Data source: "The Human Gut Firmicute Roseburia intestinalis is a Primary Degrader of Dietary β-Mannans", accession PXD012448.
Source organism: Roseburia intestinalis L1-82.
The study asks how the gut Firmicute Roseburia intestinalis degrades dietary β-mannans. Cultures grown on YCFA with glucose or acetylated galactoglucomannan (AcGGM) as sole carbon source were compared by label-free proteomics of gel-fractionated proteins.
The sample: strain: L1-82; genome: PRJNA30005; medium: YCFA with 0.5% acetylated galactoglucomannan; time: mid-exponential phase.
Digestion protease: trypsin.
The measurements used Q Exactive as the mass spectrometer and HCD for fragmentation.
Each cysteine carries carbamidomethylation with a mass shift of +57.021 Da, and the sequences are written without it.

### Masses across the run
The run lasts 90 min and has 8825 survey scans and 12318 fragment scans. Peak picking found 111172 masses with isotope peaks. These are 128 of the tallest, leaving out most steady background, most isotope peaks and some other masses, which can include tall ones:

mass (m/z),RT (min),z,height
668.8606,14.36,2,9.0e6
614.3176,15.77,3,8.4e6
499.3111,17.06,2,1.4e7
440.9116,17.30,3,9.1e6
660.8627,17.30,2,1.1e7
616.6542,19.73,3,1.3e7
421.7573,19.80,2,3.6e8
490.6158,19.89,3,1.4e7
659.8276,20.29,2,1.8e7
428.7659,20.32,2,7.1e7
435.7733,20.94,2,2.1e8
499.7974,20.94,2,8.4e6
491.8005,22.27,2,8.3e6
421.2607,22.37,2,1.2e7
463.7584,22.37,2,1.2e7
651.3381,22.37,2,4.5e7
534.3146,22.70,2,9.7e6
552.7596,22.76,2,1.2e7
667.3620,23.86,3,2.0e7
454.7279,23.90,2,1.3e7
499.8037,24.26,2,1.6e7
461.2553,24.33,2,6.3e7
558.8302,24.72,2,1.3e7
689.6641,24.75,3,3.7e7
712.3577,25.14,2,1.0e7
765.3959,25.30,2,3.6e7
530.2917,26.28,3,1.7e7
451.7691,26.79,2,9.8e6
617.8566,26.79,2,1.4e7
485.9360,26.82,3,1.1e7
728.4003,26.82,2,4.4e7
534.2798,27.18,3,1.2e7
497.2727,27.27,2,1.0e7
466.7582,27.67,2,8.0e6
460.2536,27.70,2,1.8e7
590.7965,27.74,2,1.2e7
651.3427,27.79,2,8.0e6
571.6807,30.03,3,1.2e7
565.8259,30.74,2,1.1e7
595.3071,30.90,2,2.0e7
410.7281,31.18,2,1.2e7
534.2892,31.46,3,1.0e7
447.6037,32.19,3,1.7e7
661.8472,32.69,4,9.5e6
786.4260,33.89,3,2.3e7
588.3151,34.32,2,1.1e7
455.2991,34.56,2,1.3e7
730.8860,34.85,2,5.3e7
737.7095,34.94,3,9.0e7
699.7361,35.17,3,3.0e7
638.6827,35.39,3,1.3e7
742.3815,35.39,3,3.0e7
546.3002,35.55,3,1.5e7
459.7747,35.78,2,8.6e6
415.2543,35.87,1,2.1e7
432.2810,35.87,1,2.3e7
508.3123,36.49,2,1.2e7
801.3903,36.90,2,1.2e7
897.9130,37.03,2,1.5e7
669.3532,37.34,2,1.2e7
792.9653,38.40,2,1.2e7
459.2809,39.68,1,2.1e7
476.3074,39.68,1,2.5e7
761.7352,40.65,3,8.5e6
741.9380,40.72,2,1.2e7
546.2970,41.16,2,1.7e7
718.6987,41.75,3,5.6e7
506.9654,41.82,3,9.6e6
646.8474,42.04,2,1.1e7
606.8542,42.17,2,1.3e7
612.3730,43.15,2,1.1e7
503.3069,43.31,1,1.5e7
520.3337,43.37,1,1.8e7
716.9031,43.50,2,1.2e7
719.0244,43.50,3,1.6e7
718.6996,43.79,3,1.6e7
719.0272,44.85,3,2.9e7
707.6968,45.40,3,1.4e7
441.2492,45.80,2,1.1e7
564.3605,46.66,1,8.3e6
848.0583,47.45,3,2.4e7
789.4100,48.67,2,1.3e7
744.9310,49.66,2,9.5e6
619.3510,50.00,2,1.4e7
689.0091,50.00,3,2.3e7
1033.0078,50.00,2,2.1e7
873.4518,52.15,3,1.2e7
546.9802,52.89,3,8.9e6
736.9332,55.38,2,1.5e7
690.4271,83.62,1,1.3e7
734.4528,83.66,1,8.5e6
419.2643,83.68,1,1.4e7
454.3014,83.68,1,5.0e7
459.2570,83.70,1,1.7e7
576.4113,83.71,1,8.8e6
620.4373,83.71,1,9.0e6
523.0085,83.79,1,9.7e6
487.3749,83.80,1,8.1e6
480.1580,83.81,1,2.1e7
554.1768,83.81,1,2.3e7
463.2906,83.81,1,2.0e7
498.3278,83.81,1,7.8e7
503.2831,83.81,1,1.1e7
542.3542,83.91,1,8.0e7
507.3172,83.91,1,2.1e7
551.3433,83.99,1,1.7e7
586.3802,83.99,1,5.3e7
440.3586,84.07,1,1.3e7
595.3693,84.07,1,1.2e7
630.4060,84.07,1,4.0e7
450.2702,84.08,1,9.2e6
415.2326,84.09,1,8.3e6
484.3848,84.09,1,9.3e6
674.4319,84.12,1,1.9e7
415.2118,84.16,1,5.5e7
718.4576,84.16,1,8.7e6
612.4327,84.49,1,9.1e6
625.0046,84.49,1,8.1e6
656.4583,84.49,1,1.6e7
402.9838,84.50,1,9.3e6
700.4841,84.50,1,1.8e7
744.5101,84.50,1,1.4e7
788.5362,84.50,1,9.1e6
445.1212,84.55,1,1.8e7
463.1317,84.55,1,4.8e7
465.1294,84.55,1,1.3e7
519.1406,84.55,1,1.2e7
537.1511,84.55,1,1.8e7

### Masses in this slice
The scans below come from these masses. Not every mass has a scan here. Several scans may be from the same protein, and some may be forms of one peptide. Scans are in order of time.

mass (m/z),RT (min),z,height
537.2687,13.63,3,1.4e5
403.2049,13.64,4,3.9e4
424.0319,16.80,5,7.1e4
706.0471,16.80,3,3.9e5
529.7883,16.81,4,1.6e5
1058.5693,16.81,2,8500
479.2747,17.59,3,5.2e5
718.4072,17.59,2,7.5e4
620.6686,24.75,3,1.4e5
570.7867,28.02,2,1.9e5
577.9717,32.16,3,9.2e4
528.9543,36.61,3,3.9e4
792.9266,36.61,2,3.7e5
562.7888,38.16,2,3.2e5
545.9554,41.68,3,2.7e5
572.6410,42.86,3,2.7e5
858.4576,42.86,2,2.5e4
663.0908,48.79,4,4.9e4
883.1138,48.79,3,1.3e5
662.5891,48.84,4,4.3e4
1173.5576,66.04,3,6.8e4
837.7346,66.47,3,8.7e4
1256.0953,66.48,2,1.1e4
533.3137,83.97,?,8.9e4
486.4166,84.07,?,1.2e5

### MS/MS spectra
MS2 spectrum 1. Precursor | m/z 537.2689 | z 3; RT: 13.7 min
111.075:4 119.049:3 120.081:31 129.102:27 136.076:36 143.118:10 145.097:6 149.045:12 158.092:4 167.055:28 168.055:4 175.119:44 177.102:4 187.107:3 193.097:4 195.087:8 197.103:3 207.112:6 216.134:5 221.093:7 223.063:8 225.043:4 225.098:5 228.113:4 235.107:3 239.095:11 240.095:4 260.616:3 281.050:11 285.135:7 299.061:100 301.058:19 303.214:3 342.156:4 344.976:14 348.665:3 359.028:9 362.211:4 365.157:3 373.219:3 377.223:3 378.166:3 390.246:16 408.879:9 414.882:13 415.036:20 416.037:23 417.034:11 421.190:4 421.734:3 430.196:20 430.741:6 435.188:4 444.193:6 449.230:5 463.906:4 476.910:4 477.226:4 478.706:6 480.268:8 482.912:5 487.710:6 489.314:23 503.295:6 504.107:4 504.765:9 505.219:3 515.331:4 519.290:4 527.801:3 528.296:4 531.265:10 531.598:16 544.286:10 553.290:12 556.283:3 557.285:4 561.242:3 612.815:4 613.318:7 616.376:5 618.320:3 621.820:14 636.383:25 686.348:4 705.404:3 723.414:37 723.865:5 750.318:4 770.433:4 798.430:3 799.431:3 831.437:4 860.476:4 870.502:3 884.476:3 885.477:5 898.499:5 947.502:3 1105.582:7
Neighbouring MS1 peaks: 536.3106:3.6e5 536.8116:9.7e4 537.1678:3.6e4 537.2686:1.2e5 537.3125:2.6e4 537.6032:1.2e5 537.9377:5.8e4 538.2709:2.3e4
Assignments: {"y1": 175.119, "y2": 303.214, "y3": 390.246, "y4": 489.314, "y5": 636.383, "y6": 723.414, "y6^2": 362.211, "y7": 860.476, "y7^2": 430.741, "y8": 947.502, "y10": 1105.582, "y10^2": 553.290, "y11^2": 621.820, "y11^3": 414.882, "y12^3": 463.906, "y13^2": 723.865, "y13^3": 482.912, "b2": 221.093, "b4": 505.219, "b7": 750.318, "b8^2": 444.193, "b9^2": 487.710, "b10^2": 561.242, "y1-NH3": 158.092, "y3-NH3": 373.219, "y6-H2O": 705.404, "y7-H2O^2": 421.734, "y10-H2O^2": 544.286, "y11-H2O^2": 612.815, "y12-H2O^2": 686.348, "b8-H2O^2": 435.188, "b9-H2O^2": 478.706, "a2": 193.097, "a4": 477.226, "precursor-H2O^3": 531.265, "int VS": 187.107, "int HG": 195.087, "int SH-CO": 197.103, "int SF-CO": 207.112, "int SK": 216.134, "int SH": 225.098, "int SF": 235.107, "int FH": 285.135, "int GFH": 342.156, "immonium F": 120.081, "immonium Y": 136.076, "precursor-H2O^3 iso1": 531.598}
Peptide call: YGFHGTSHSFVSKR
Confidence: 99%
From: Acetate kinase (ackA, C7GEX0)

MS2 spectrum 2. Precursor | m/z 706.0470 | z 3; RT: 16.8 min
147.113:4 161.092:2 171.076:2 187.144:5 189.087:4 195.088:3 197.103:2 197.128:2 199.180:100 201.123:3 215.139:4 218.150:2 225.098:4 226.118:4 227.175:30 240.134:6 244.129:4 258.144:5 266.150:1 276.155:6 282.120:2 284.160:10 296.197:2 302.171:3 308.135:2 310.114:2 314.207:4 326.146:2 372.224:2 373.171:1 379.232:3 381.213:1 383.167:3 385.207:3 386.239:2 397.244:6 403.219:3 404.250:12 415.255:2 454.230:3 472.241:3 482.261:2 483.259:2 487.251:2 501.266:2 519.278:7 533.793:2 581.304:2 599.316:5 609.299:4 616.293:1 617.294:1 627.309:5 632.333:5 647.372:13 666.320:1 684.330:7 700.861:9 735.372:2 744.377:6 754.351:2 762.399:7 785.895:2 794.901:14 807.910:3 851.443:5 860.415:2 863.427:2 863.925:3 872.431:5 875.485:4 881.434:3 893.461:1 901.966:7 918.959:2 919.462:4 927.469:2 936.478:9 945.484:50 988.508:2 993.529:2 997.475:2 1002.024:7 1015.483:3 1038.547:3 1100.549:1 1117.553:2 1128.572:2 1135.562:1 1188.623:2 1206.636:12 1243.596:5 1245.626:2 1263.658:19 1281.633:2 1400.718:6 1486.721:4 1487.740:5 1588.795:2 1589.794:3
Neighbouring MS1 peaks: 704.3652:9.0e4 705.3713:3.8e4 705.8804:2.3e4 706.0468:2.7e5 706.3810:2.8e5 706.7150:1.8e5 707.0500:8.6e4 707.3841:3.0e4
Assignments: {"y1": 147.113, "y2": 276.155, "y3": 404.250, "y4": 519.278, "y5": 647.372, "y6": 762.399, "y7": 875.485, "y8": 1038.547, "y10": 1206.636, "y11": 1263.658, "y11^2": 632.333, "y12": 1400.718, "y12^2": 700.861, "y13": 1487.740, "y13^2": 744.377, "y14": 1588.795, "y14^2": 794.901, "y15^2": 851.443, "y16^2": 901.966, "y17^2": 945.484, "y18^2": 1002.024, "b2": 227.175, "b3": 314.207, "b4": 415.255, "y2-H2O": 258.144, "y3-H2O": 386.239, "y4-H2O": 501.266, "y10-H2O": 1188.623, "y14-H2O^2": 785.895, "y16-NH3^2": 893.461, "y17-H2O^2": 936.478, "b3-H2O": 296.197, "b4-H2O": 397.244, "a2": 199.180, "int ST-CO": 161.092, "int ST-H2O": 171.076, "int TI-CO": 187.144, "int ST": 189.087, "int HG": 195.088, "int SH-CO": 197.103, "int TI-H2O": 197.128, "int IS": 201.123, "int TI": 215.139, "int SH": 225.098, "int GPA": 226.118, "int DK": 244.129, "int SHG": 282.120, "int IST-H2O": 284.160, "int IST": 302.171, "int TSH-H2O": 308.135, "int TSH": 326.146, "int KDK": 372.224, "int DKE": 373.171, "int TSHG": 383.167, "int STIT": 403.219, "int LDKD": 472.241, "int DKDK": 487.251, "y14 iso1": 1589.794}
Peptide call: IISTITSHGPAYLDKDKEK
Confidence: 99%
From: Formate acetyltransferase (pflB, C7G8N9)

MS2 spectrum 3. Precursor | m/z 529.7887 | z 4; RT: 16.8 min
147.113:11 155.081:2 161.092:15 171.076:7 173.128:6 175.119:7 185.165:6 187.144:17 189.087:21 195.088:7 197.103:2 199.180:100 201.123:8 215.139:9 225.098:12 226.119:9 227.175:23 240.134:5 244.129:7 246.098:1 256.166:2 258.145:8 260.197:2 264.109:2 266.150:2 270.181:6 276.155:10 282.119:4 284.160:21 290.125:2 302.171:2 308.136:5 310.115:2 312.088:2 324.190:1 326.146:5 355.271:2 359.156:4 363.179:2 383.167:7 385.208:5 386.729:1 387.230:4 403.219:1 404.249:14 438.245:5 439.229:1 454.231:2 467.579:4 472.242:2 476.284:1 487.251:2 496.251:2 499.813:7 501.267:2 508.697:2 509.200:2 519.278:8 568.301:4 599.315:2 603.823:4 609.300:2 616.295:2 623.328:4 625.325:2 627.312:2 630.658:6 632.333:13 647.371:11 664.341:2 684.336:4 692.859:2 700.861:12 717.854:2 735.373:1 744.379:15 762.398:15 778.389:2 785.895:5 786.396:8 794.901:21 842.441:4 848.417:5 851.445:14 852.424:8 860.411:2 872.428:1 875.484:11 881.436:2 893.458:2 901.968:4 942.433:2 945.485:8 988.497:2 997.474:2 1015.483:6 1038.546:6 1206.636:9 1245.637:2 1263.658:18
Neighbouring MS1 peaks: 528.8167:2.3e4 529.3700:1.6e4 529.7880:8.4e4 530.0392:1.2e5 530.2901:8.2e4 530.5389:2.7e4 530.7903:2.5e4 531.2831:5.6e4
The same neutral mass as scan 2, at another charge and at about the same time. Shared peaks include scan 2's y11, y11^2, y12^2, y13^2, y14^2, y15^2, y16^2 and y17^2.
Assignments: {"y1": 147.113, "y2": 276.155, "y3": 404.249, "y4": 519.278, "y5": 647.371, "y5^2": 324.190, "y6": 762.398, "y7": 875.484, "y7^2": 438.245, "y8": 1038.546, "y10": 1206.636, "y10^2": 603.823, "y11": 1263.658, "y11^2": 632.333, "y12^2": 700.861, "y12^3": 467.579, "y13^2": 744.379, "y14^2": 794.901, "y15^2": 851.445, "y16^2": 901.968, "y17^2": 945.485, "y17^3": 630.658, "b2": 227.175, "y2-H2O": 258.145, "y4-H2O": 501.267, "y11-H2O": 1245.637, "y11-H2O^2": 623.328, "y14-H2O^2": 785.895, "y15-H2O^2": 842.441, "y16-NH3^2": 893.458, "a2": 199.180, "int GP": 155.081, "int ST-CO": 161.092, "int ST-H2O": 171.076, "int IS-CO": 173.128, "int TI-CO": 187.144, "int ST": 189.087, "int HG": 195.088, "int SH-CO": 197.103, "int IS": 201.123, "int TI": 215.139, "int SH": 225.098, "int GPA": 226.119, "int DK": 244.129, "int SHG-H2O": 264.109, "int SHG": 282.119, "int IST-H2O": 284.160, "int IST": 302.171, "int TSH-H2O": 308.136, "int TSH": 326.146, "int DKD": 359.156, "int HGPA": 363.179, "int TSHG": 383.167, "int STIT": 403.219, "int ITSH": 439.229, "int LDKD": 472.242, "int DKDK": 487.251, "y14-H2O^2 iso1": 786.396}
Peptide call: IISTITSHGPAYLDKDKEK
Confidence: 99%
From: Formate acetyltransferase (pflB, C7G8N9)

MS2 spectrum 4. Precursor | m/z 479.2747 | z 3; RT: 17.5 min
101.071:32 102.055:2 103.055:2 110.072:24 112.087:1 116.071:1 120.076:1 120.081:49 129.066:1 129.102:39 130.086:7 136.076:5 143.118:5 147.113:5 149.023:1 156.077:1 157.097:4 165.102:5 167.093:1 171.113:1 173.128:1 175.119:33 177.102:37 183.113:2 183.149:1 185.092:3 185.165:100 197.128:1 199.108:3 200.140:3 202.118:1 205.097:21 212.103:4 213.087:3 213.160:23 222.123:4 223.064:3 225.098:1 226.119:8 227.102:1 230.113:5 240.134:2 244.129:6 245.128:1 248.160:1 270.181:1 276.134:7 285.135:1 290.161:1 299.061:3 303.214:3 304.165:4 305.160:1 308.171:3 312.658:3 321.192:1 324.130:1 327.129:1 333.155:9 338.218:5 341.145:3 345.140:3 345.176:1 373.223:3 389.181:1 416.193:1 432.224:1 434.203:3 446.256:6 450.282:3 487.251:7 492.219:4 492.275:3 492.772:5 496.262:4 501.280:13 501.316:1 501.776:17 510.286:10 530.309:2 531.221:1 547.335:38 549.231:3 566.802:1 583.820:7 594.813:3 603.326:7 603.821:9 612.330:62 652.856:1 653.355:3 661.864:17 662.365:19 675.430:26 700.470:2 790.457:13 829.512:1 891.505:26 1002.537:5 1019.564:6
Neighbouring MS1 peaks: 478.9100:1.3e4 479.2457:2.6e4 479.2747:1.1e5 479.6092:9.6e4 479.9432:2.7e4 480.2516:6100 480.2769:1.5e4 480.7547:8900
Assignments: {"y1": 175.119, "y2": 303.214, "y3": 450.282, "y4": 547.335, "y5": 675.430, "y5^2": 338.218, "y6": 790.457, "y7": 891.505, "y7^2": 446.256, "y8": 1019.564, "y8^2": 510.286, "y9^2": 583.820, "y10^2": 612.330, "y11^2": 661.864, "b2": 213.160, "b3": 270.181, "y4-NH3": 530.309, "y8-NH3": 1002.537, "y8-H2O^2": 501.280, "y8-NH3^2": 501.776, "y10-H2O^2": 603.326, "y10-NH3^2": 603.821, "y11-H2O^2": 652.856, "y11-NH3^2": 653.355, "a2": 185.165, "int VG-CO": 129.102, "int VG": 157.097, "int GF-CO": 177.102, "int QT-CO": 202.118, "int GF": 205.097, "int QT-H2O": 212.103, "int QT": 230.113, "int DK": 244.129, "int PF": 245.128, "int FQ": 276.134, "int VGF": 304.165, "int QTD-H2O": 327.129, "int GFQ": 333.155, "int QTD": 345.140, "int TDK": 345.176, "int KPF": 373.223, "int VGFQ": 432.224, "int GFQT": 434.203, "int KPFK": 501.316, "immonium Q": 101.071, "immonium R-NH3": 112.087, "immonium F": 120.081, "y11^2 iso1": 662.365}
Peptide call: IVGFQTDKPFKR
Confidence: 99%
From: Formate acetyltransferase (pflB, C7G8N9)

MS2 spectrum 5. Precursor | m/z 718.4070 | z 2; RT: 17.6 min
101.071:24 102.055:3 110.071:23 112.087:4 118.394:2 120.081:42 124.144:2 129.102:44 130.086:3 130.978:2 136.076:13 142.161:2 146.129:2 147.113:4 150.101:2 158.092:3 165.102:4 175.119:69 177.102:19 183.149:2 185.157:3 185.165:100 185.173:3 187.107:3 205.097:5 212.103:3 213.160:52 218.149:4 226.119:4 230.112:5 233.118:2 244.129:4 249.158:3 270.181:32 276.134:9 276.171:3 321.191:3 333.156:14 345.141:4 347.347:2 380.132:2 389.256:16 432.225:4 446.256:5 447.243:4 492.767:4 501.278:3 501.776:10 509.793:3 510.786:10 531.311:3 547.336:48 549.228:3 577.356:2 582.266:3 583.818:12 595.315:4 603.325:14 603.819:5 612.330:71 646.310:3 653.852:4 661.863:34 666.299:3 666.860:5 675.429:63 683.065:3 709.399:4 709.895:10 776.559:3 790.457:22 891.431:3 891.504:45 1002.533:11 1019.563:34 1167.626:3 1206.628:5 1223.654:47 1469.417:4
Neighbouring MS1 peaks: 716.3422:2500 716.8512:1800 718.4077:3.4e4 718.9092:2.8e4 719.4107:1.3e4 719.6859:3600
The same neutral mass as scan 4, at another charge and at about the same time. Shared peaks include that scan's y5, y6, y7, y7^2, y8, y9^2, y10^2 and y11^2.
Assignments: {"y1": 175.119, "y4": 547.336, "y5": 675.429, "y6": 790.457, "y7": 891.504, "y7^2": 446.256, "y8": 1019.563, "y9^2": 583.818, "y10": 1223.654, "y10^2": 612.330, "y11^2": 661.863, "b2": 213.160, "b3": 270.181, "y1-NH3": 158.092, "y8-NH3": 1002.533, "y8-H2O^2": 501.278, "y8-NH3^2": 501.776, "y10-NH3": 1206.628, "y10-H2O^2": 603.325, "y10-NH3^2": 603.819, "a2": 185.165, "precursor-H2O^2": 709.399, "precursor-NH3^2": 709.895, "int GF-CO": 177.102, "int GF": 205.097, "int QT-H2O": 212.103, "int QT": 230.112, "int DK": 244.129, "int FQ": 276.134, "int FK": 276.171, "int GFQ": 333.156, "int QTD": 345.141, "int VGFQ": 432.225, "immonium Q": 101.071, "immonium R-NH3": 112.087, "immonium F": 120.081}
Peptide call: IVGFQTDKPFKR
Confidence: 99%
From: Formate acetyltransferase (pflB, C7G8N9)

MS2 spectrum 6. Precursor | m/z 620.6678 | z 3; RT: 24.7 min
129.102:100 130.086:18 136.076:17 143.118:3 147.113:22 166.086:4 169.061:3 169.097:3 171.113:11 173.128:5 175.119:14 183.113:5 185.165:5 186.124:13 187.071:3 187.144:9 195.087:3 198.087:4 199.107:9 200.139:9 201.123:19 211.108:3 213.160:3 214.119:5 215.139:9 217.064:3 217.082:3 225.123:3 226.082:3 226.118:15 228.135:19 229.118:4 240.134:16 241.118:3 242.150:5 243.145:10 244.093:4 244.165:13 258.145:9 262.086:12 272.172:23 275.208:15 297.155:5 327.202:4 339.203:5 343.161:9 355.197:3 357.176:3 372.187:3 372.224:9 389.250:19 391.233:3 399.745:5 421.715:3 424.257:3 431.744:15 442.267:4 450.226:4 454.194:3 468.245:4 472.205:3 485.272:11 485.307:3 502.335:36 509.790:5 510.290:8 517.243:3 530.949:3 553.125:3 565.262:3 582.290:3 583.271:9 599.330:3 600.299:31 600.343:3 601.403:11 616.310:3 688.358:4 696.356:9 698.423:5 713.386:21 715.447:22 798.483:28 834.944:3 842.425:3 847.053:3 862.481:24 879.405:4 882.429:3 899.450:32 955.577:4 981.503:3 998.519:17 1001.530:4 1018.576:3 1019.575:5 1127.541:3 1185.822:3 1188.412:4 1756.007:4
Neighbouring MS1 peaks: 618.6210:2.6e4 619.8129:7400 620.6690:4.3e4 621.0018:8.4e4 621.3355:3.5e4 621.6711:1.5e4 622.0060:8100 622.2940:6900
Assignments: {"y1": 147.113, "y2": 275.208, "y3": 389.250, "y4": 502.335, "y5": 601.403, "y6": 715.447, "y7": 862.481, "y7^2": 431.744, "y9": 1018.576, "y9^2": 509.790, "b2": 258.145, "b3": 372.187, "b4": 485.272, "b5": 600.299, "b6": 713.386, "b7": 842.425, "b7^2": 421.715, "b8": 899.450, "b8^2": 450.226, "b9": 998.519, "y1-H2O": 129.102, "y1-NH3": 130.086, "y3-NH3": 372.224, "y4-NH3": 485.307, "y6-NH3": 698.423, "y7-CH4SO": 798.483, "y7-CH4SO^2": 399.745, "b2-H2O": 240.134, "b2-NH3": 241.118, "b4-NH3": 468.245, "b5-H2O": 582.290, "b5-NH3": 583.271, "b6-NH3": 696.356, "b10-H2O": 1127.541, "int EG-H2O": 169.061, "int VL-CO": 185.165, "int NV-CO": 186.124, "int EG": 187.071, "int NL-CO": 200.139, "int LD-CO": 201.123, "int VL": 213.160, "int NV": 214.119, "int EN-H2O": 226.082, "int NL": 228.135, "int LD": 229.118, "int NK": 243.145, "int EN": 244.093, "int M[Oxidation]N": 262.086, "int NVL": 327.202, "int NLD": 343.161, "int ENL": 357.176, "int ENLD": 472.205}
Peptide call: KENLDIEGVM[Oxidation]NVLNKK
Confidence: 99%
From: Acetate kinase (ackA, C7GEX0)

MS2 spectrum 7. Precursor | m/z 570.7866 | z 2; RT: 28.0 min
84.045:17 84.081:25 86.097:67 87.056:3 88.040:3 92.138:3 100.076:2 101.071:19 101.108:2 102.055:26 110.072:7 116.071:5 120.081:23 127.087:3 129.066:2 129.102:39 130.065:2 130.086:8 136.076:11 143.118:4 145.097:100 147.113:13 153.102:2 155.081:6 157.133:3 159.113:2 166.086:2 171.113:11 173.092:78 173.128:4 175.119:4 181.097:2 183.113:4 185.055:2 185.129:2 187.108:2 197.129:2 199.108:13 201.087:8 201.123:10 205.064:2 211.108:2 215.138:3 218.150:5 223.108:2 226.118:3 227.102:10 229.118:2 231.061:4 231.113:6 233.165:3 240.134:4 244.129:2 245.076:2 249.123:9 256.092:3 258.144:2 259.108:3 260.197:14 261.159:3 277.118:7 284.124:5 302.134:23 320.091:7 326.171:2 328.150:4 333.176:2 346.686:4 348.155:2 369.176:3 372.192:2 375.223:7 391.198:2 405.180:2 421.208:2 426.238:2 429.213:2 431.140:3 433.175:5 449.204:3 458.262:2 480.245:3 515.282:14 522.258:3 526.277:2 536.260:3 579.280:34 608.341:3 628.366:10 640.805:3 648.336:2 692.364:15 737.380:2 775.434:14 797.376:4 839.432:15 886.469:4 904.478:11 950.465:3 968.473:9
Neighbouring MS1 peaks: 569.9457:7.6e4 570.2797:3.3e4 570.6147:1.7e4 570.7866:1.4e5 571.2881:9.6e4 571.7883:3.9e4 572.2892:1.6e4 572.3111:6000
Assignments: {"y1": 147.113, "y2": 260.197, "y3": 375.223, "y4": 522.258, "y5": 579.280, "y6": 692.364, "y6^2": 346.686, "y7": 839.432, "y8": 968.473, "b2": 173.092, "b3": 302.134, "b4": 449.204, "y1-H2O": 129.102, "y1-NH3": 130.086, "y4-CH4SO": 458.262, "y5-CH4SO": 515.282, "y6-CH4SO": 628.366, "y7-CH4SO": 775.434, "y8-CH4SO": 904.478, "y8-H2O": 950.465, "b2-H2O": 155.081, "b3-H2O": 284.124, "a2": 145.097, "a4": 421.208, "int LG-CO": 143.118, "int LG": 171.113, "int AE": 201.087, "int DL-CO": 201.123, "int GM[Oxidation]": 205.064, "int DL": 229.118, "int FL-CO": 233.165, "int EF-CO": 249.123, "int EF-H2O": 259.108, "int FL": 261.159, "int EF": 277.118, "int GM[Oxidation]D": 320.091, "int AEF": 348.155, "int LGM[Oxidation]D": 433.175, "immonium E-H2O": 84.045, "immonium K-NH3": 84.081, "immonium L/I": 86.097, "immonium D": 88.040, "immonium K": 101.108, "immonium E": 102.055, "immonium F": 120.081}
Peptide call: TAEFLGM[Oxidation]DLK
Confidence: 99%
From: Acetate kinase (ackA, C7GEX0)

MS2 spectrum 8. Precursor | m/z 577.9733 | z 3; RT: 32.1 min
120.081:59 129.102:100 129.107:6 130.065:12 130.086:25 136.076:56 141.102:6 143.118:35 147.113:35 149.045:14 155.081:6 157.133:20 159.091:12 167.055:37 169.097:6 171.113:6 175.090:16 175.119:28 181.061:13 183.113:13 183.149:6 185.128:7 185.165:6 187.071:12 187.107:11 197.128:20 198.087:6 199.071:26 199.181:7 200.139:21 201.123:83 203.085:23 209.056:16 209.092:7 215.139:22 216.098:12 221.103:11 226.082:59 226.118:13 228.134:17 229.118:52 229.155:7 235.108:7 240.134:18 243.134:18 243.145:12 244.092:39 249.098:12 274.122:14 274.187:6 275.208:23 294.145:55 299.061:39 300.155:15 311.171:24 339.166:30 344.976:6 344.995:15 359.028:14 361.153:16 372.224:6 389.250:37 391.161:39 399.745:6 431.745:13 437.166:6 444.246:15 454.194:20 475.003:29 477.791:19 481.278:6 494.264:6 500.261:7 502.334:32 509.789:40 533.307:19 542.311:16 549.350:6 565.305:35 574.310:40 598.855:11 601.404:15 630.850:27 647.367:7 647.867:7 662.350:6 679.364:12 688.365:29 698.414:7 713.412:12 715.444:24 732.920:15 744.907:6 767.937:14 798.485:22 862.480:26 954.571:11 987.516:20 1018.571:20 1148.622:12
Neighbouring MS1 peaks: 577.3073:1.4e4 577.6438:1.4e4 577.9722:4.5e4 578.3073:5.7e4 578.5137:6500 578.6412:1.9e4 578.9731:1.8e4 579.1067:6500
Compared with scan 6, this peptide measures about 128.08 Da lighter. The peaks in common include that scan's y3, y4, y5, y6, y7, y7^2, y9 and y9^2.
Assignments: {"y1": 147.113, "y2": 275.208, "y3": 389.250, "y4": 502.334, "y5": 601.404, "y6": 715.444, "y7": 862.480, "y7^2": 431.745, "y8^2": 481.278, "y9": 1018.571, "y9^2": 509.789, "y10^2": 574.310, "y11^2": 630.850, "y12^2": 688.365, "y13^2": 744.907, "b2": 244.092, "y1-H2O": 129.102, "y1-NH3": 130.086, "y3-NH3": 372.224, "y6-NH3": 698.414, "y7-CH4SO": 798.485, "y7-CH4SO^2": 399.745, "y9-CH4SO": 954.571, "y9-CH4SO^2": 477.791, "y10-CH4SO^2": 542.311, "y10-H2O^2": 565.305, "y11-CH4SO^2": 598.855, "y12-H2O^2": 679.364, "b2-H2O": 226.082, "b3-H2O": 339.166, "b4-H2O": 454.194, "a2": 216.098, "int IEG": 300.155, "int VM[Oxidation]N": 361.153}
Peptide call: ENLDIEGVM[Oxidation]NVLNKK
Confidence: 99%
From: Acetate kinase (ackA, C7GEX0)

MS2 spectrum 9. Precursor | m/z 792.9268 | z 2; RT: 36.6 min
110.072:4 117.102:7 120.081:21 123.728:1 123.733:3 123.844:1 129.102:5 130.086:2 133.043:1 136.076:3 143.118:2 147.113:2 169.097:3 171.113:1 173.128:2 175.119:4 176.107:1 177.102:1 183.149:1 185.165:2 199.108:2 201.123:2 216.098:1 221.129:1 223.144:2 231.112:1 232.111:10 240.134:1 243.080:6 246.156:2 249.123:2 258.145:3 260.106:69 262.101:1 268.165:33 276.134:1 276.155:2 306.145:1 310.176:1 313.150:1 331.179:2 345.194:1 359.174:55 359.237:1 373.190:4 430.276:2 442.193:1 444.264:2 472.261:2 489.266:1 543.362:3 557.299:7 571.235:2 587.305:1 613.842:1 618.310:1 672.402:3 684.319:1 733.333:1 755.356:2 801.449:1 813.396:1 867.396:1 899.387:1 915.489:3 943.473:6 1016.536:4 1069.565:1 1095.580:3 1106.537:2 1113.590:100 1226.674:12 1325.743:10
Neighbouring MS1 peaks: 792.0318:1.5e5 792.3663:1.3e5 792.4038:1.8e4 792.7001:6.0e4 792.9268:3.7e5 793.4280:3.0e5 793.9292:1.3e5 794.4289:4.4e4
Assignments: {"y1": 175.119, "y2": 246.156, "y3": 359.237, "y4": 430.276, "y5": 543.362, "y6": 672.402, "y7": 801.449, "y8": 915.489, "y9": 1016.536, "y10": 1113.590, "y10^2": 557.299, "y11": 1226.674, "y11^2": 613.842, "y12": 1325.743, "b2": 260.106, "b3": 359.174, "b4": 472.261, "y10-H2O": 1095.580, "a2": 232.111, "a3": 331.179, "a4": 444.264, "int PT-CO": 171.113, "int PT": 199.108, "int TN": 216.098, "int PTN": 313.150, "int CVI": 373.190, "int PTNE": 442.193, "int PTNEE": 571.235, "int PTNEEL": 684.319, "immonium C(cam)": 133.043}
Peptide call: VCVIPTNEELAIAR
Confidence: 99%
From: Acetate kinase (ackA, C7GEX0)
Likely also present: AGFTSIM[Oxidation]FDGSHYPIDENVEK, charge 3, m/z 791.70; its peaks: y1 147.113, b3 276.134, y2 276.155, y4 489.266, y5 618.310, y6 733.333, y8 943.473, y9 1106.537

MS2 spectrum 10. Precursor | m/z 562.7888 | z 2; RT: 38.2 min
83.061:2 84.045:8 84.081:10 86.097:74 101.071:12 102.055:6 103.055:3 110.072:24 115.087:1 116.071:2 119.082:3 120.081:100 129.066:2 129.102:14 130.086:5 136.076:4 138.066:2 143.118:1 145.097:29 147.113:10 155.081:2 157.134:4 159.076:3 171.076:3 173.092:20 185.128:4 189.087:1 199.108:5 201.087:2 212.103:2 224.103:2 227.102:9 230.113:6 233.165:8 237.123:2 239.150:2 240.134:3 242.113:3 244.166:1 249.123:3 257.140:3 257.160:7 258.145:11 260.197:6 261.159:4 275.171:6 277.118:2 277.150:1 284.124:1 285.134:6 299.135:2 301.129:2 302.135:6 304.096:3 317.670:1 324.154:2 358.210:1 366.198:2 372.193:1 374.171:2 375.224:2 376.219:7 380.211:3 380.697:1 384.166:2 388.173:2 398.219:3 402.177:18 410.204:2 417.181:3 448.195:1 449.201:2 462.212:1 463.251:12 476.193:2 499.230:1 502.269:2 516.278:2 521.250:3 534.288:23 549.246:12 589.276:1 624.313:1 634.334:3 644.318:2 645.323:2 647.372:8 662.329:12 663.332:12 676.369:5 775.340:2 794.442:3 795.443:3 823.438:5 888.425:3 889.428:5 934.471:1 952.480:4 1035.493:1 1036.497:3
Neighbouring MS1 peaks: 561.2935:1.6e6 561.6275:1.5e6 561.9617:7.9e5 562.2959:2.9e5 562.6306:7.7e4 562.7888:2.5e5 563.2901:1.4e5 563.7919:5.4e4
Against scan 7, the neutral mass is about 16.00 Da lighter. Shared peaks include that scan's b2, b3, b4, y1, y2 and y3. Moved by the same mass: scan 7's y6 to 676.369, y7 to 823.438, y8 to 952.480.
Assignments: {"y1": 147.113, "y2": 260.197, "y3": 375.224, "y6": 676.369, "y7": 823.438, "y8": 952.480, "b2": 173.092, "b3": 302.135, "b4": 449.201, "y1-H2O": 129.102, "y1-NH3": 130.086, "y8-H2O": 934.471, "b2-H2O": 155.081, "b3-H2O": 284.124, "a2": 145.097, "int AE": 201.087, "int FL-CO": 233.165, "int EF-CO": 249.123, "int FL": 261.159, "int EF": 277.118, "int GMD": 304.096, "int LGMD": 417.181, "immonium E-H2O": 84.045, "immonium K-NH3": 84.081, "immonium L/I": 86.097, "immonium E": 102.055, "immonium F": 120.081}
Peptide call: TAEFLGMDLK
Confidence: 99%
From: Acetate kinase (ackA, C7GEX0)

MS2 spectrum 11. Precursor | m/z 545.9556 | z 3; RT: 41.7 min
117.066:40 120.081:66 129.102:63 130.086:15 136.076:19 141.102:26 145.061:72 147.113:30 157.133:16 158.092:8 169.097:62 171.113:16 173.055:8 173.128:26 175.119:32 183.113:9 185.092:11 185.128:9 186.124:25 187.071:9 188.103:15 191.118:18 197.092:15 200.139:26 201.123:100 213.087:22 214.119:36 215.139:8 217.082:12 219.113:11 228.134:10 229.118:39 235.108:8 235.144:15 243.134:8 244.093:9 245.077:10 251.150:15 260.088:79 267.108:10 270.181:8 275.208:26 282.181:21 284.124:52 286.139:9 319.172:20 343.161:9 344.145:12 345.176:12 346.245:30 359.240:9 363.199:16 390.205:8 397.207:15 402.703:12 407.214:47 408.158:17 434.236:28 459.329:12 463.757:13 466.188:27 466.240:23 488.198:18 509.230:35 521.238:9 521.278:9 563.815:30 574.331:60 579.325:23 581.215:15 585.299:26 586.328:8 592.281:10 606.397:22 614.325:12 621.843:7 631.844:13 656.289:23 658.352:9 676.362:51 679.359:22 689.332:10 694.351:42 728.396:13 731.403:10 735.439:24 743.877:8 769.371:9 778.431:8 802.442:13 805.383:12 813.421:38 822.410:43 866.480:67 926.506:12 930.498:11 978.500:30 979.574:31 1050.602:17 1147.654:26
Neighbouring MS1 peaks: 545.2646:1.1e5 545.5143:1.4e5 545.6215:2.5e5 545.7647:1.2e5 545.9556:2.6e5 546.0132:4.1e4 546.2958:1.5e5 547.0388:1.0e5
Assignments: {"y1": 147.113, "y2": 275.208, "y3": 346.245, "y4": 459.329, "y5": 606.397, "y6": 735.439, "y7": 866.480, "y9": 1050.602, "y10": 1147.654, "y10^2": 574.331, "y11^2": 631.844, "b2": 145.061, "b3": 260.088, "b5": 488.198, "b7": 656.289, "b8": 769.371, "y1-H2O": 129.102, "y1-NH3": 130.086, "a2": 117.066, "int PAI": 282.181, "int DPA": 284.124, "int GDI": 286.139, "int DID": 344.145, "int EFI": 390.205, "int IDPA": 397.207, "int MEF": 408.158, "int PAIMEF": 689.332, "immonium F": 120.081}
Peptide call: SGDIDPAIMEFIAKK at M+1
Confidence: 99%
From: Acetate kinase (ackA, C7GEX0)

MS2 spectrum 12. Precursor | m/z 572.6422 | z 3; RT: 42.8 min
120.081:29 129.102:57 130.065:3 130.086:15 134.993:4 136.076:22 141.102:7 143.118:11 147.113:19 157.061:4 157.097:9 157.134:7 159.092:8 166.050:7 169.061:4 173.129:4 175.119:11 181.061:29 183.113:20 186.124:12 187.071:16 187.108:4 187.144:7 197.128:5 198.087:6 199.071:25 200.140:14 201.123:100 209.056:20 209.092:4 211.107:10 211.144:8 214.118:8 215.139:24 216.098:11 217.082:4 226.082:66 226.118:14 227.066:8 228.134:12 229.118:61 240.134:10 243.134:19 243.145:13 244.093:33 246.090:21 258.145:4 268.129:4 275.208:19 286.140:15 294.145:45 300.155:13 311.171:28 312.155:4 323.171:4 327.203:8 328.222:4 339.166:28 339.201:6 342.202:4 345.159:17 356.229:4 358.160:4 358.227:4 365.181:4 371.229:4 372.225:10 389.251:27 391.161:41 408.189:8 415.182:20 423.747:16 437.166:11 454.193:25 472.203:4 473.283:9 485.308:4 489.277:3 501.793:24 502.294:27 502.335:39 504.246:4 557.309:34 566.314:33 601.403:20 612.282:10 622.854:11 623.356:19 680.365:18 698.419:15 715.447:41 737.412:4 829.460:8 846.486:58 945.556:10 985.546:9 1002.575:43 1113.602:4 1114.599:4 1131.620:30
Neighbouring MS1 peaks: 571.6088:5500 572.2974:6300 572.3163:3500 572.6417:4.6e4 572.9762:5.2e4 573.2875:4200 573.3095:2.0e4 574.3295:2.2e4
Compared with scan 8, the neutral mass is about 15.99 Da lighter. The peaks in common include that scan's b2, y1, y2, y3, y4, y5 and y6. Moved by the same mass, divided by the ion's charge: that scan's y7 to 846.486, y7^2 to 423.747, y8^2 to 473.283, y9 to 1002.575, y9^2 to 501.793.
Assignments: {"y1": 147.113, "y2": 275.208, "y3": 389.251, "y4": 502.335, "y5": 601.403, "y6": 715.447, "y6^2": 358.227, "y7": 846.486, "y7^2": 423.747, "y8": 945.556, "y8^2": 473.283, "y9": 1002.575, "y9^2": 501.793, "y10": 1131.620, "y10^2": 566.314, "y11^2": 622.854, "y12^2": 680.365, "b2": 244.093, "b4": 472.203, "y1-H2O": 129.102, "y1-NH3": 130.086, "y3-NH3": 372.225, "y4-NH3": 485.308, "y6-NH3": 698.419, "y7-NH3": 829.460, "y9-NH3": 985.546, "y10-H2O": 1113.602, "y10-NH3": 1114.599, "y10-H2O^2": 557.309, "b2-H2O": 226.082, "b2-NH3": 227.066, "b3-H2O": 339.166, "b4-H2O": 454.193, "a2": 216.098, "int GV": 157.097, "int EG-H2O": 169.061, "int NV-CO": 186.124, "int EG": 187.071, "int NL-CO": 200.140, "int LD-CO": 201.123, "int NV": 214.118, "int IE-CO": 215.139, "int NL": 228.134, "int LD": 229.118, "int IE": 243.134, "int NK": 243.145, "int MN": 246.090, "int EGV-H2O": 268.129, "int EGV": 286.140, "int IEG": 300.155, "int NVL": 327.203, "int LDI": 342.202, "int VMN": 345.159, "int LNK": 356.229, "int DIE": 358.160, "int DIEG": 415.182, "y9^2 iso1": 502.294}
Peptide call: ENLDIEGVMNVLNKK
Confidence: 99%
From: Acetate kinase (ackA, C7GEX0)

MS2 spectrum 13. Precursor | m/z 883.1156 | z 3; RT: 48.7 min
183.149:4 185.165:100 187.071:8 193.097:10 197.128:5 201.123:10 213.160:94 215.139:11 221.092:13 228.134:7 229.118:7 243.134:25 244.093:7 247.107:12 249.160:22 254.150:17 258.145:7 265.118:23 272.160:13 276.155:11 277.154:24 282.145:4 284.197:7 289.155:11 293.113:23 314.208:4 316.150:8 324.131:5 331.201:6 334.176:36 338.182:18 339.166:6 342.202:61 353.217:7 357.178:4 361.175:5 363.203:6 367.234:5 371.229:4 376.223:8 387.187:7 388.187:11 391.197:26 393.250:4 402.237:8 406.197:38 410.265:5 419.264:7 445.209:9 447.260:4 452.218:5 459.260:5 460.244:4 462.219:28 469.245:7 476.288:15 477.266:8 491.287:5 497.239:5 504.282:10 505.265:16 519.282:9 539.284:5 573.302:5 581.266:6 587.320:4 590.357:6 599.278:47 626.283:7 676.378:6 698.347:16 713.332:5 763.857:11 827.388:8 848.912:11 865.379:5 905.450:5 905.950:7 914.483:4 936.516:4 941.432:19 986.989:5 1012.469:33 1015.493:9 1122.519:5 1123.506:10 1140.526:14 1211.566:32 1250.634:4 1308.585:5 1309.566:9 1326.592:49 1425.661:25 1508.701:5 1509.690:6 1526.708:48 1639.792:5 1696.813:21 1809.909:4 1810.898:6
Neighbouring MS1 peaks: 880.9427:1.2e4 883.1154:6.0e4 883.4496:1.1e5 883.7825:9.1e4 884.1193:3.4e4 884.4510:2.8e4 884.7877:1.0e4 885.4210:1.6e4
Assignments: {"y2": 276.155, "y4": 462.219, "y5": 599.278, "y6": 698.347, "y7": 827.388, "y8": 941.432, "y9": 1012.469, "y10": 1140.526, "y11": 1211.566, "y12": 1326.592, "y13": 1425.661, "y13^2": 713.332, "y14": 1526.708, "y14^2": 763.857, "y15": 1639.792, "y16": 1696.813, "y16^2": 848.912, "y17": 1809.909, "y17^2": 905.450, "y18^2": 986.989, "y19^2": 1015.493, "b2": 213.160, "b3": 342.202, "b4": 505.265, "y2-H2O": 258.145, "y3-H2O": 387.187, "y5-H2O": 581.266, "y10-H2O": 1122.519, "y10-NH3": 1123.506, "y12-H2O": 1308.585, "y12-NH3": 1309.566, "y14-H2O": 1508.701, "y14-NH3": 1509.690, "a2": 185.165, "a3": 314.208, "int DA": 187.071, "int GY-CO": 193.097, "int IT-H2O": 197.128, "int TV": 201.123, "int IT": 215.139, "int GY": 221.092, "int EV": 229.118, "int LE": 243.134, "int NE": 244.093, "int YL-CO": 249.160, "int GIT-H2O": 254.150, "int EY-CO": 265.118, "int GIT": 272.160, "int YL": 277.154, "int LGI": 284.197, "int EY": 293.113, "int TVD": 316.150, "int HGE": 324.131, "int YLG": 334.176, "int GITV": 371.229, "int LEY-H2O": 388.187, "int GYLG": 391.197, "int LEY": 406.197, "int LGYL": 447.260, "int YLGY": 497.239, "int LEYL": 519.282, "y17^2 iso1": 905.950, "y17 iso1": 1810.898}
Peptide call: VLEYLGYLGITVDAQANEVHGEEK
Confidence: 99%
From: Acetate kinase (ackA, C7GEX0)

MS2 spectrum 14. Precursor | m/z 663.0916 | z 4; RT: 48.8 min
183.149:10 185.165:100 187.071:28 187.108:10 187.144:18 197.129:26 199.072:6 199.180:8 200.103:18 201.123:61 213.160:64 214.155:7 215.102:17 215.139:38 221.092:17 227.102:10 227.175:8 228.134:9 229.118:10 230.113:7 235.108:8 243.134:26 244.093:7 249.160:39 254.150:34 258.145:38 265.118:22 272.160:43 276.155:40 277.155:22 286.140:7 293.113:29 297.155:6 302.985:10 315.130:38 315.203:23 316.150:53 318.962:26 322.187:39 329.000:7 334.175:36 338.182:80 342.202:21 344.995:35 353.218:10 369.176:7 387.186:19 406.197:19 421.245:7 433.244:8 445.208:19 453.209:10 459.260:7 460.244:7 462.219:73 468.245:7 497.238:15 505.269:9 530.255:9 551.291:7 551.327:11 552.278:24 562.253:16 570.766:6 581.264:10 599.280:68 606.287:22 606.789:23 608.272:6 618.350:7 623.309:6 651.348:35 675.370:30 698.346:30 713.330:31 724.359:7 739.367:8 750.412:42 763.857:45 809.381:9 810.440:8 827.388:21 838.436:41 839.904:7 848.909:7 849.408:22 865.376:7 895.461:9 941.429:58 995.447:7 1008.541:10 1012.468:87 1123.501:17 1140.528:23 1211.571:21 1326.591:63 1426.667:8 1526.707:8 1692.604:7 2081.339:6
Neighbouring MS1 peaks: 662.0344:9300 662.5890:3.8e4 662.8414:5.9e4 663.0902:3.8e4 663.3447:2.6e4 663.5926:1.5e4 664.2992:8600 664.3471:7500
Assignments: {"y2": 276.155, "y4": 462.219, "y5": 599.280, "y6": 698.346, "y7": 827.388, "y8": 941.429, "y9": 1012.468, "y10": 1140.528, "y10^2": 570.766, "y11": 1211.571, "y11^2": 606.287, "y12": 1326.591, "y13^2": 713.330, "y14": 1526.707, "y14^2": 763.857, "y16^2": 848.909, "b2": 213.160, "b3": 342.202, "b4": 505.269, "b5": 618.350, "b6": 675.370, "b7": 838.436, "b9": 1008.541, "y2-H2O": 258.145, "y3-H2O": 387.186, "y5-H2O": 581.264, "y7-H2O": 809.381, "y9-NH3": 995.447, "y10-NH3": 1123.501, "y10-NH3^2": 562.253, "y16-H2O^2": 839.904, "a2": 185.165, "a7": 810.440, "int DA": 187.071, "int VD-CO": 187.108, "int IT-CO": 187.144, "int IT-H2O": 197.129, "int AQ": 200.103, "int TV": 201.123, "int VD": 215.102, "int IT": 215.139, "int GY": 221.092, "int EV": 229.118, "int LE": 243.134, "int NE": 244.093, "int YL-CO": 249.160, "int GIT-H2O": 254.150, "int EY-CO": 265.118, "int GIT": 272.160, "int YL": 277.155, "int VDA": 286.140, "int EY": 293.113, "int DAQ": 315.130, "int TVD": 316.150, "int YLG": 334.175, "int LEY": 406.197, "int YLGY": 497.238, "y11^2 iso1": 606.789, "y16^2 iso1": 849.408}
Peptide call: VLEYLGYLGITVDAQANEVHGEEK at M+2
Confidence: 99%
From: Acetate kinase (ackA, C7GEX0)

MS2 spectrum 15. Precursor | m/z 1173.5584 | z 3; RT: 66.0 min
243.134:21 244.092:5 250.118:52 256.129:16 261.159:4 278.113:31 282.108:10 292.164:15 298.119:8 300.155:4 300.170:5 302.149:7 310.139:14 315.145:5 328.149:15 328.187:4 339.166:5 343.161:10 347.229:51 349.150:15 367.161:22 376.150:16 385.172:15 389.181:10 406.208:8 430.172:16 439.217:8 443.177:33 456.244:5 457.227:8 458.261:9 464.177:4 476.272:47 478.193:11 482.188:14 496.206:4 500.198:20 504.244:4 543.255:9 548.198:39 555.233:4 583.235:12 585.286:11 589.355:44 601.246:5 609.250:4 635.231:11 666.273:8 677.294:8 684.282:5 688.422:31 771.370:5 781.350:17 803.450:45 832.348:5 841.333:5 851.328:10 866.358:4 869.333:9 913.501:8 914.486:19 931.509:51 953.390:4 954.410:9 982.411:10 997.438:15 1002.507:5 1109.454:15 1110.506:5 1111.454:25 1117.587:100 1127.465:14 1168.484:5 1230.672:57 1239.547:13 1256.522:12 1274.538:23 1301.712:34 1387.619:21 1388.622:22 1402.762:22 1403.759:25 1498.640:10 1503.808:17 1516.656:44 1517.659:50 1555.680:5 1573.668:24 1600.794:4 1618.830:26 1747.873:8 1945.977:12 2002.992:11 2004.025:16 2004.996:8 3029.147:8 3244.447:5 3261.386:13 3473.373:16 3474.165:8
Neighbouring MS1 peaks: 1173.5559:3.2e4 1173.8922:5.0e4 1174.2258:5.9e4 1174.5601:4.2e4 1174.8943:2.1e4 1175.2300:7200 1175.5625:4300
Assignments: {"y3": 347.229, "y4": 476.272, "y5": 589.355, "y6": 688.422, "y7": 803.450, "y8": 931.509, "y9": 1117.587, "y10": 1230.672, "y11": 1301.712, "y12": 1402.762, "y13": 1503.808, "y14": 1618.830, "y15": 1747.873, "y17": 1945.977, "y18": 2002.992, "b2": 278.113, "b3": 406.208, "b6": 781.350, "b8": 953.390, "b10": 1127.465, "b11": 1274.538, "b12": 1387.619, "b13": 1516.656, "b14": 1573.668, "y4-H2O": 458.261, "y8-H2O": 913.501, "y8-NH3": 914.486, "b3-NH3": 389.181, "b10-H2O": 1109.454, "b10-H2O^2": 555.233, "b11-H2O": 1256.522, "b13-H2O": 1498.640, "b14-H2O": 1555.680, "a2": 250.118, "int LE": 243.134, "int QD": 244.092, "int GPT": 256.129, "int FL": 261.159, "int YK": 292.164, "int LEG": 300.155, "int LW": 300.170, "int PTE-H2O": 310.139, "int WQ": 315.145, "int PTE": 328.149, "int DVL": 328.187, "int QDV": 343.161, "int PYD": 376.150, "int EGPT": 385.172, "int WQD": 430.172, "int PTED": 443.177, "int QDVL": 456.244, "int DVLE": 457.227, "int KPYD": 504.244, "int LWQD": 543.255, "int PYDGD": 548.198, "int PYDGDS": 635.231, "b12 iso1": 1388.622, "y12 iso1": 1403.759, "b13 iso1": 1517.659}
Peptide call: NYKPYDGDSSFLEGPTEDTTALWQDVLELSK
Confidence: 99%
From: Formate acetyltransferase (pflB, C7G8N9)

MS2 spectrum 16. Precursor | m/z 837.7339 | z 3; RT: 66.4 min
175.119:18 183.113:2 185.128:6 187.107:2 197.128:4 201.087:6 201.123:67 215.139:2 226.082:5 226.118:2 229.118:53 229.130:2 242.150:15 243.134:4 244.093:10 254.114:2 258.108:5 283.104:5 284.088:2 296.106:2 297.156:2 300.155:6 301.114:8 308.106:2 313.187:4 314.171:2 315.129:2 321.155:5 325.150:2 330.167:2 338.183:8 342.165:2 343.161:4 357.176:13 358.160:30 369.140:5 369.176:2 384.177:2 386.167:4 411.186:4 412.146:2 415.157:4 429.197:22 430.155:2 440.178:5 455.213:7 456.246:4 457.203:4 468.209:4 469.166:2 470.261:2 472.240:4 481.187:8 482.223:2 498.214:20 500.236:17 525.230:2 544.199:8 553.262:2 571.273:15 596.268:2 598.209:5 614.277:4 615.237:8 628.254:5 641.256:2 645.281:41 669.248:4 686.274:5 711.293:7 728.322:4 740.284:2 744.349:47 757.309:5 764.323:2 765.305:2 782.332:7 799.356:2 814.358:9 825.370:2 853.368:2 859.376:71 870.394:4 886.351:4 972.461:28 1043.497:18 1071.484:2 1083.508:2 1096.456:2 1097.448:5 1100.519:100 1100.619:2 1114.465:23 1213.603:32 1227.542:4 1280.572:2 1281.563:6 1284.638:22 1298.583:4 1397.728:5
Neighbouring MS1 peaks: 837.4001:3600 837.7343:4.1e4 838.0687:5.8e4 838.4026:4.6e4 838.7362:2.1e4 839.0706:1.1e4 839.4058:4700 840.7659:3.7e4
Assignments: {"y1": 175.119, "y2": 338.183, "y3": 498.214, "y4": 645.281, "y5": 744.349, "y6": 859.376, "y7": 972.461, "y8": 1043.497, "y9": 1100.519, "y10": 1213.603, "y11": 1284.638, "y12": 1397.728, "b2": 229.118, "b3": 358.160, "b4": 429.197, "b5": 500.236, "b6": 571.273, "b8": 814.358, "b11": 1114.465, "b12": 1227.542, "b13": 1298.583, "y2-NH3": 321.155, "y3-NH3": 481.187, "y4-NH3": 628.254, "b4-H2O": 411.186, "b5-H2O": 482.223, "b6-H2O": 553.262, "b9-H2O": 853.368, "b11-H2O": 1096.456, "b11-NH3": 1097.448, "b13-H2O": 1280.572, "b13-NH3": 1281.563, "a2": 201.123, "a3": 330.167, "a5": 472.240, "int LA": 185.128, "int EA": 201.087, "int LE-CO": 215.139, "int NE-H2O": 226.082, "int AIG": 242.150, "int LE": 243.134, "int NE": 244.093, "int NEG-H2O": 283.104, "int AID": 300.155, "int NEG": 301.114, "int FC": 308.106, "int AIGA": 313.187, "int LEA": 314.171, "int ANE": 315.129, "int EAAA": 343.161, "int NEL": 357.176, "int AANE": 386.167, "int NEGN": 415.157, "int EGNE": 430.155}
Peptide call: DLEAAANEGNELAIGAIDVFCYR
Confidence: 99%
From: Acetate kinase (ackA, C7GEX0)

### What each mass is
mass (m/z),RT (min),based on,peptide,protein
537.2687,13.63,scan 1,YGFHGTSHSFVSKR,ackA
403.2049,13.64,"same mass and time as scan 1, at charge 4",YGFHGTSHSFVSKR,ackA
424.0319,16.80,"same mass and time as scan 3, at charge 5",IISTITSHGPAYLDKDKEK,pflB
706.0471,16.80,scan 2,IISTITSHGPAYLDKDKEK,pflB
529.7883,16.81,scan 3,IISTITSHGPAYLDKDKEK,pflB
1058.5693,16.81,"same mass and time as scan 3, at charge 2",IISTITSHGPAYLDKDKEK,pflB
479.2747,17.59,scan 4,IVGFQTDKPFKR,pflB
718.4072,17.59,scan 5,IVGFQTDKPFKR,pflB
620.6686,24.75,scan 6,KENLDIEGVM[Oxidation]NVLNKK,ackA
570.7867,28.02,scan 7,TAEFLGM[Oxidation]DLK,ackA
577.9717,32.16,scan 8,ENLDIEGVM[Oxidation]NVLNKK,ackA
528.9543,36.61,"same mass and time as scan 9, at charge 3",VCVIPTNEELAIAR,ackA
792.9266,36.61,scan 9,VCVIPTNEELAIAR,ackA
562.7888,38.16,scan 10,TAEFLGMDLK,ackA
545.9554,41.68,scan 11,SGDIDPAIMEFIAKK at M+1,ackA
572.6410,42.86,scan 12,ENLDIEGVMNVLNKK,ackA
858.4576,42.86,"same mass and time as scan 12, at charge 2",ENLDIEGVMNVLNKK,ackA
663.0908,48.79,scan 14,VLEYLGYLGITVDAQANEVHGEEK at M+2,ackA
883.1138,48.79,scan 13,VLEYLGYLGITVDAQANEVHGEEK,ackA
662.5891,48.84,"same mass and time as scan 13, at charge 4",VLEYLGYLGITVDAQANEVHGEEK,ackA
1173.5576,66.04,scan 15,NYKPYDGDSSFLEGPTEDTTALWQDVLELSK,pflB
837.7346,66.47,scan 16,DLEAAANEGNELAIGAIDVFCYR,ackA
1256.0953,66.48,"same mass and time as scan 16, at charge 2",DLEAAANEGNELAIGAIDVFCYR,ackA
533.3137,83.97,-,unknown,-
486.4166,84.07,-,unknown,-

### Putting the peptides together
- Scans 1, 6, 7, 8, 9, 10, 11, 12, 13, 14 and 16: 8 peptides of Acetate kinase (ackA, C7GEX0). These scans cover residues 176-199, 241-270, 285-307, 342-365 and 376-389 of its 396 residues.
- Scans 2, 3, 4, 5 and 15: 3 peptides of Formate acetyltransferase (pflB, C7G8N9). These scans cover residues 47-77 and 92-122 of its 763 residues.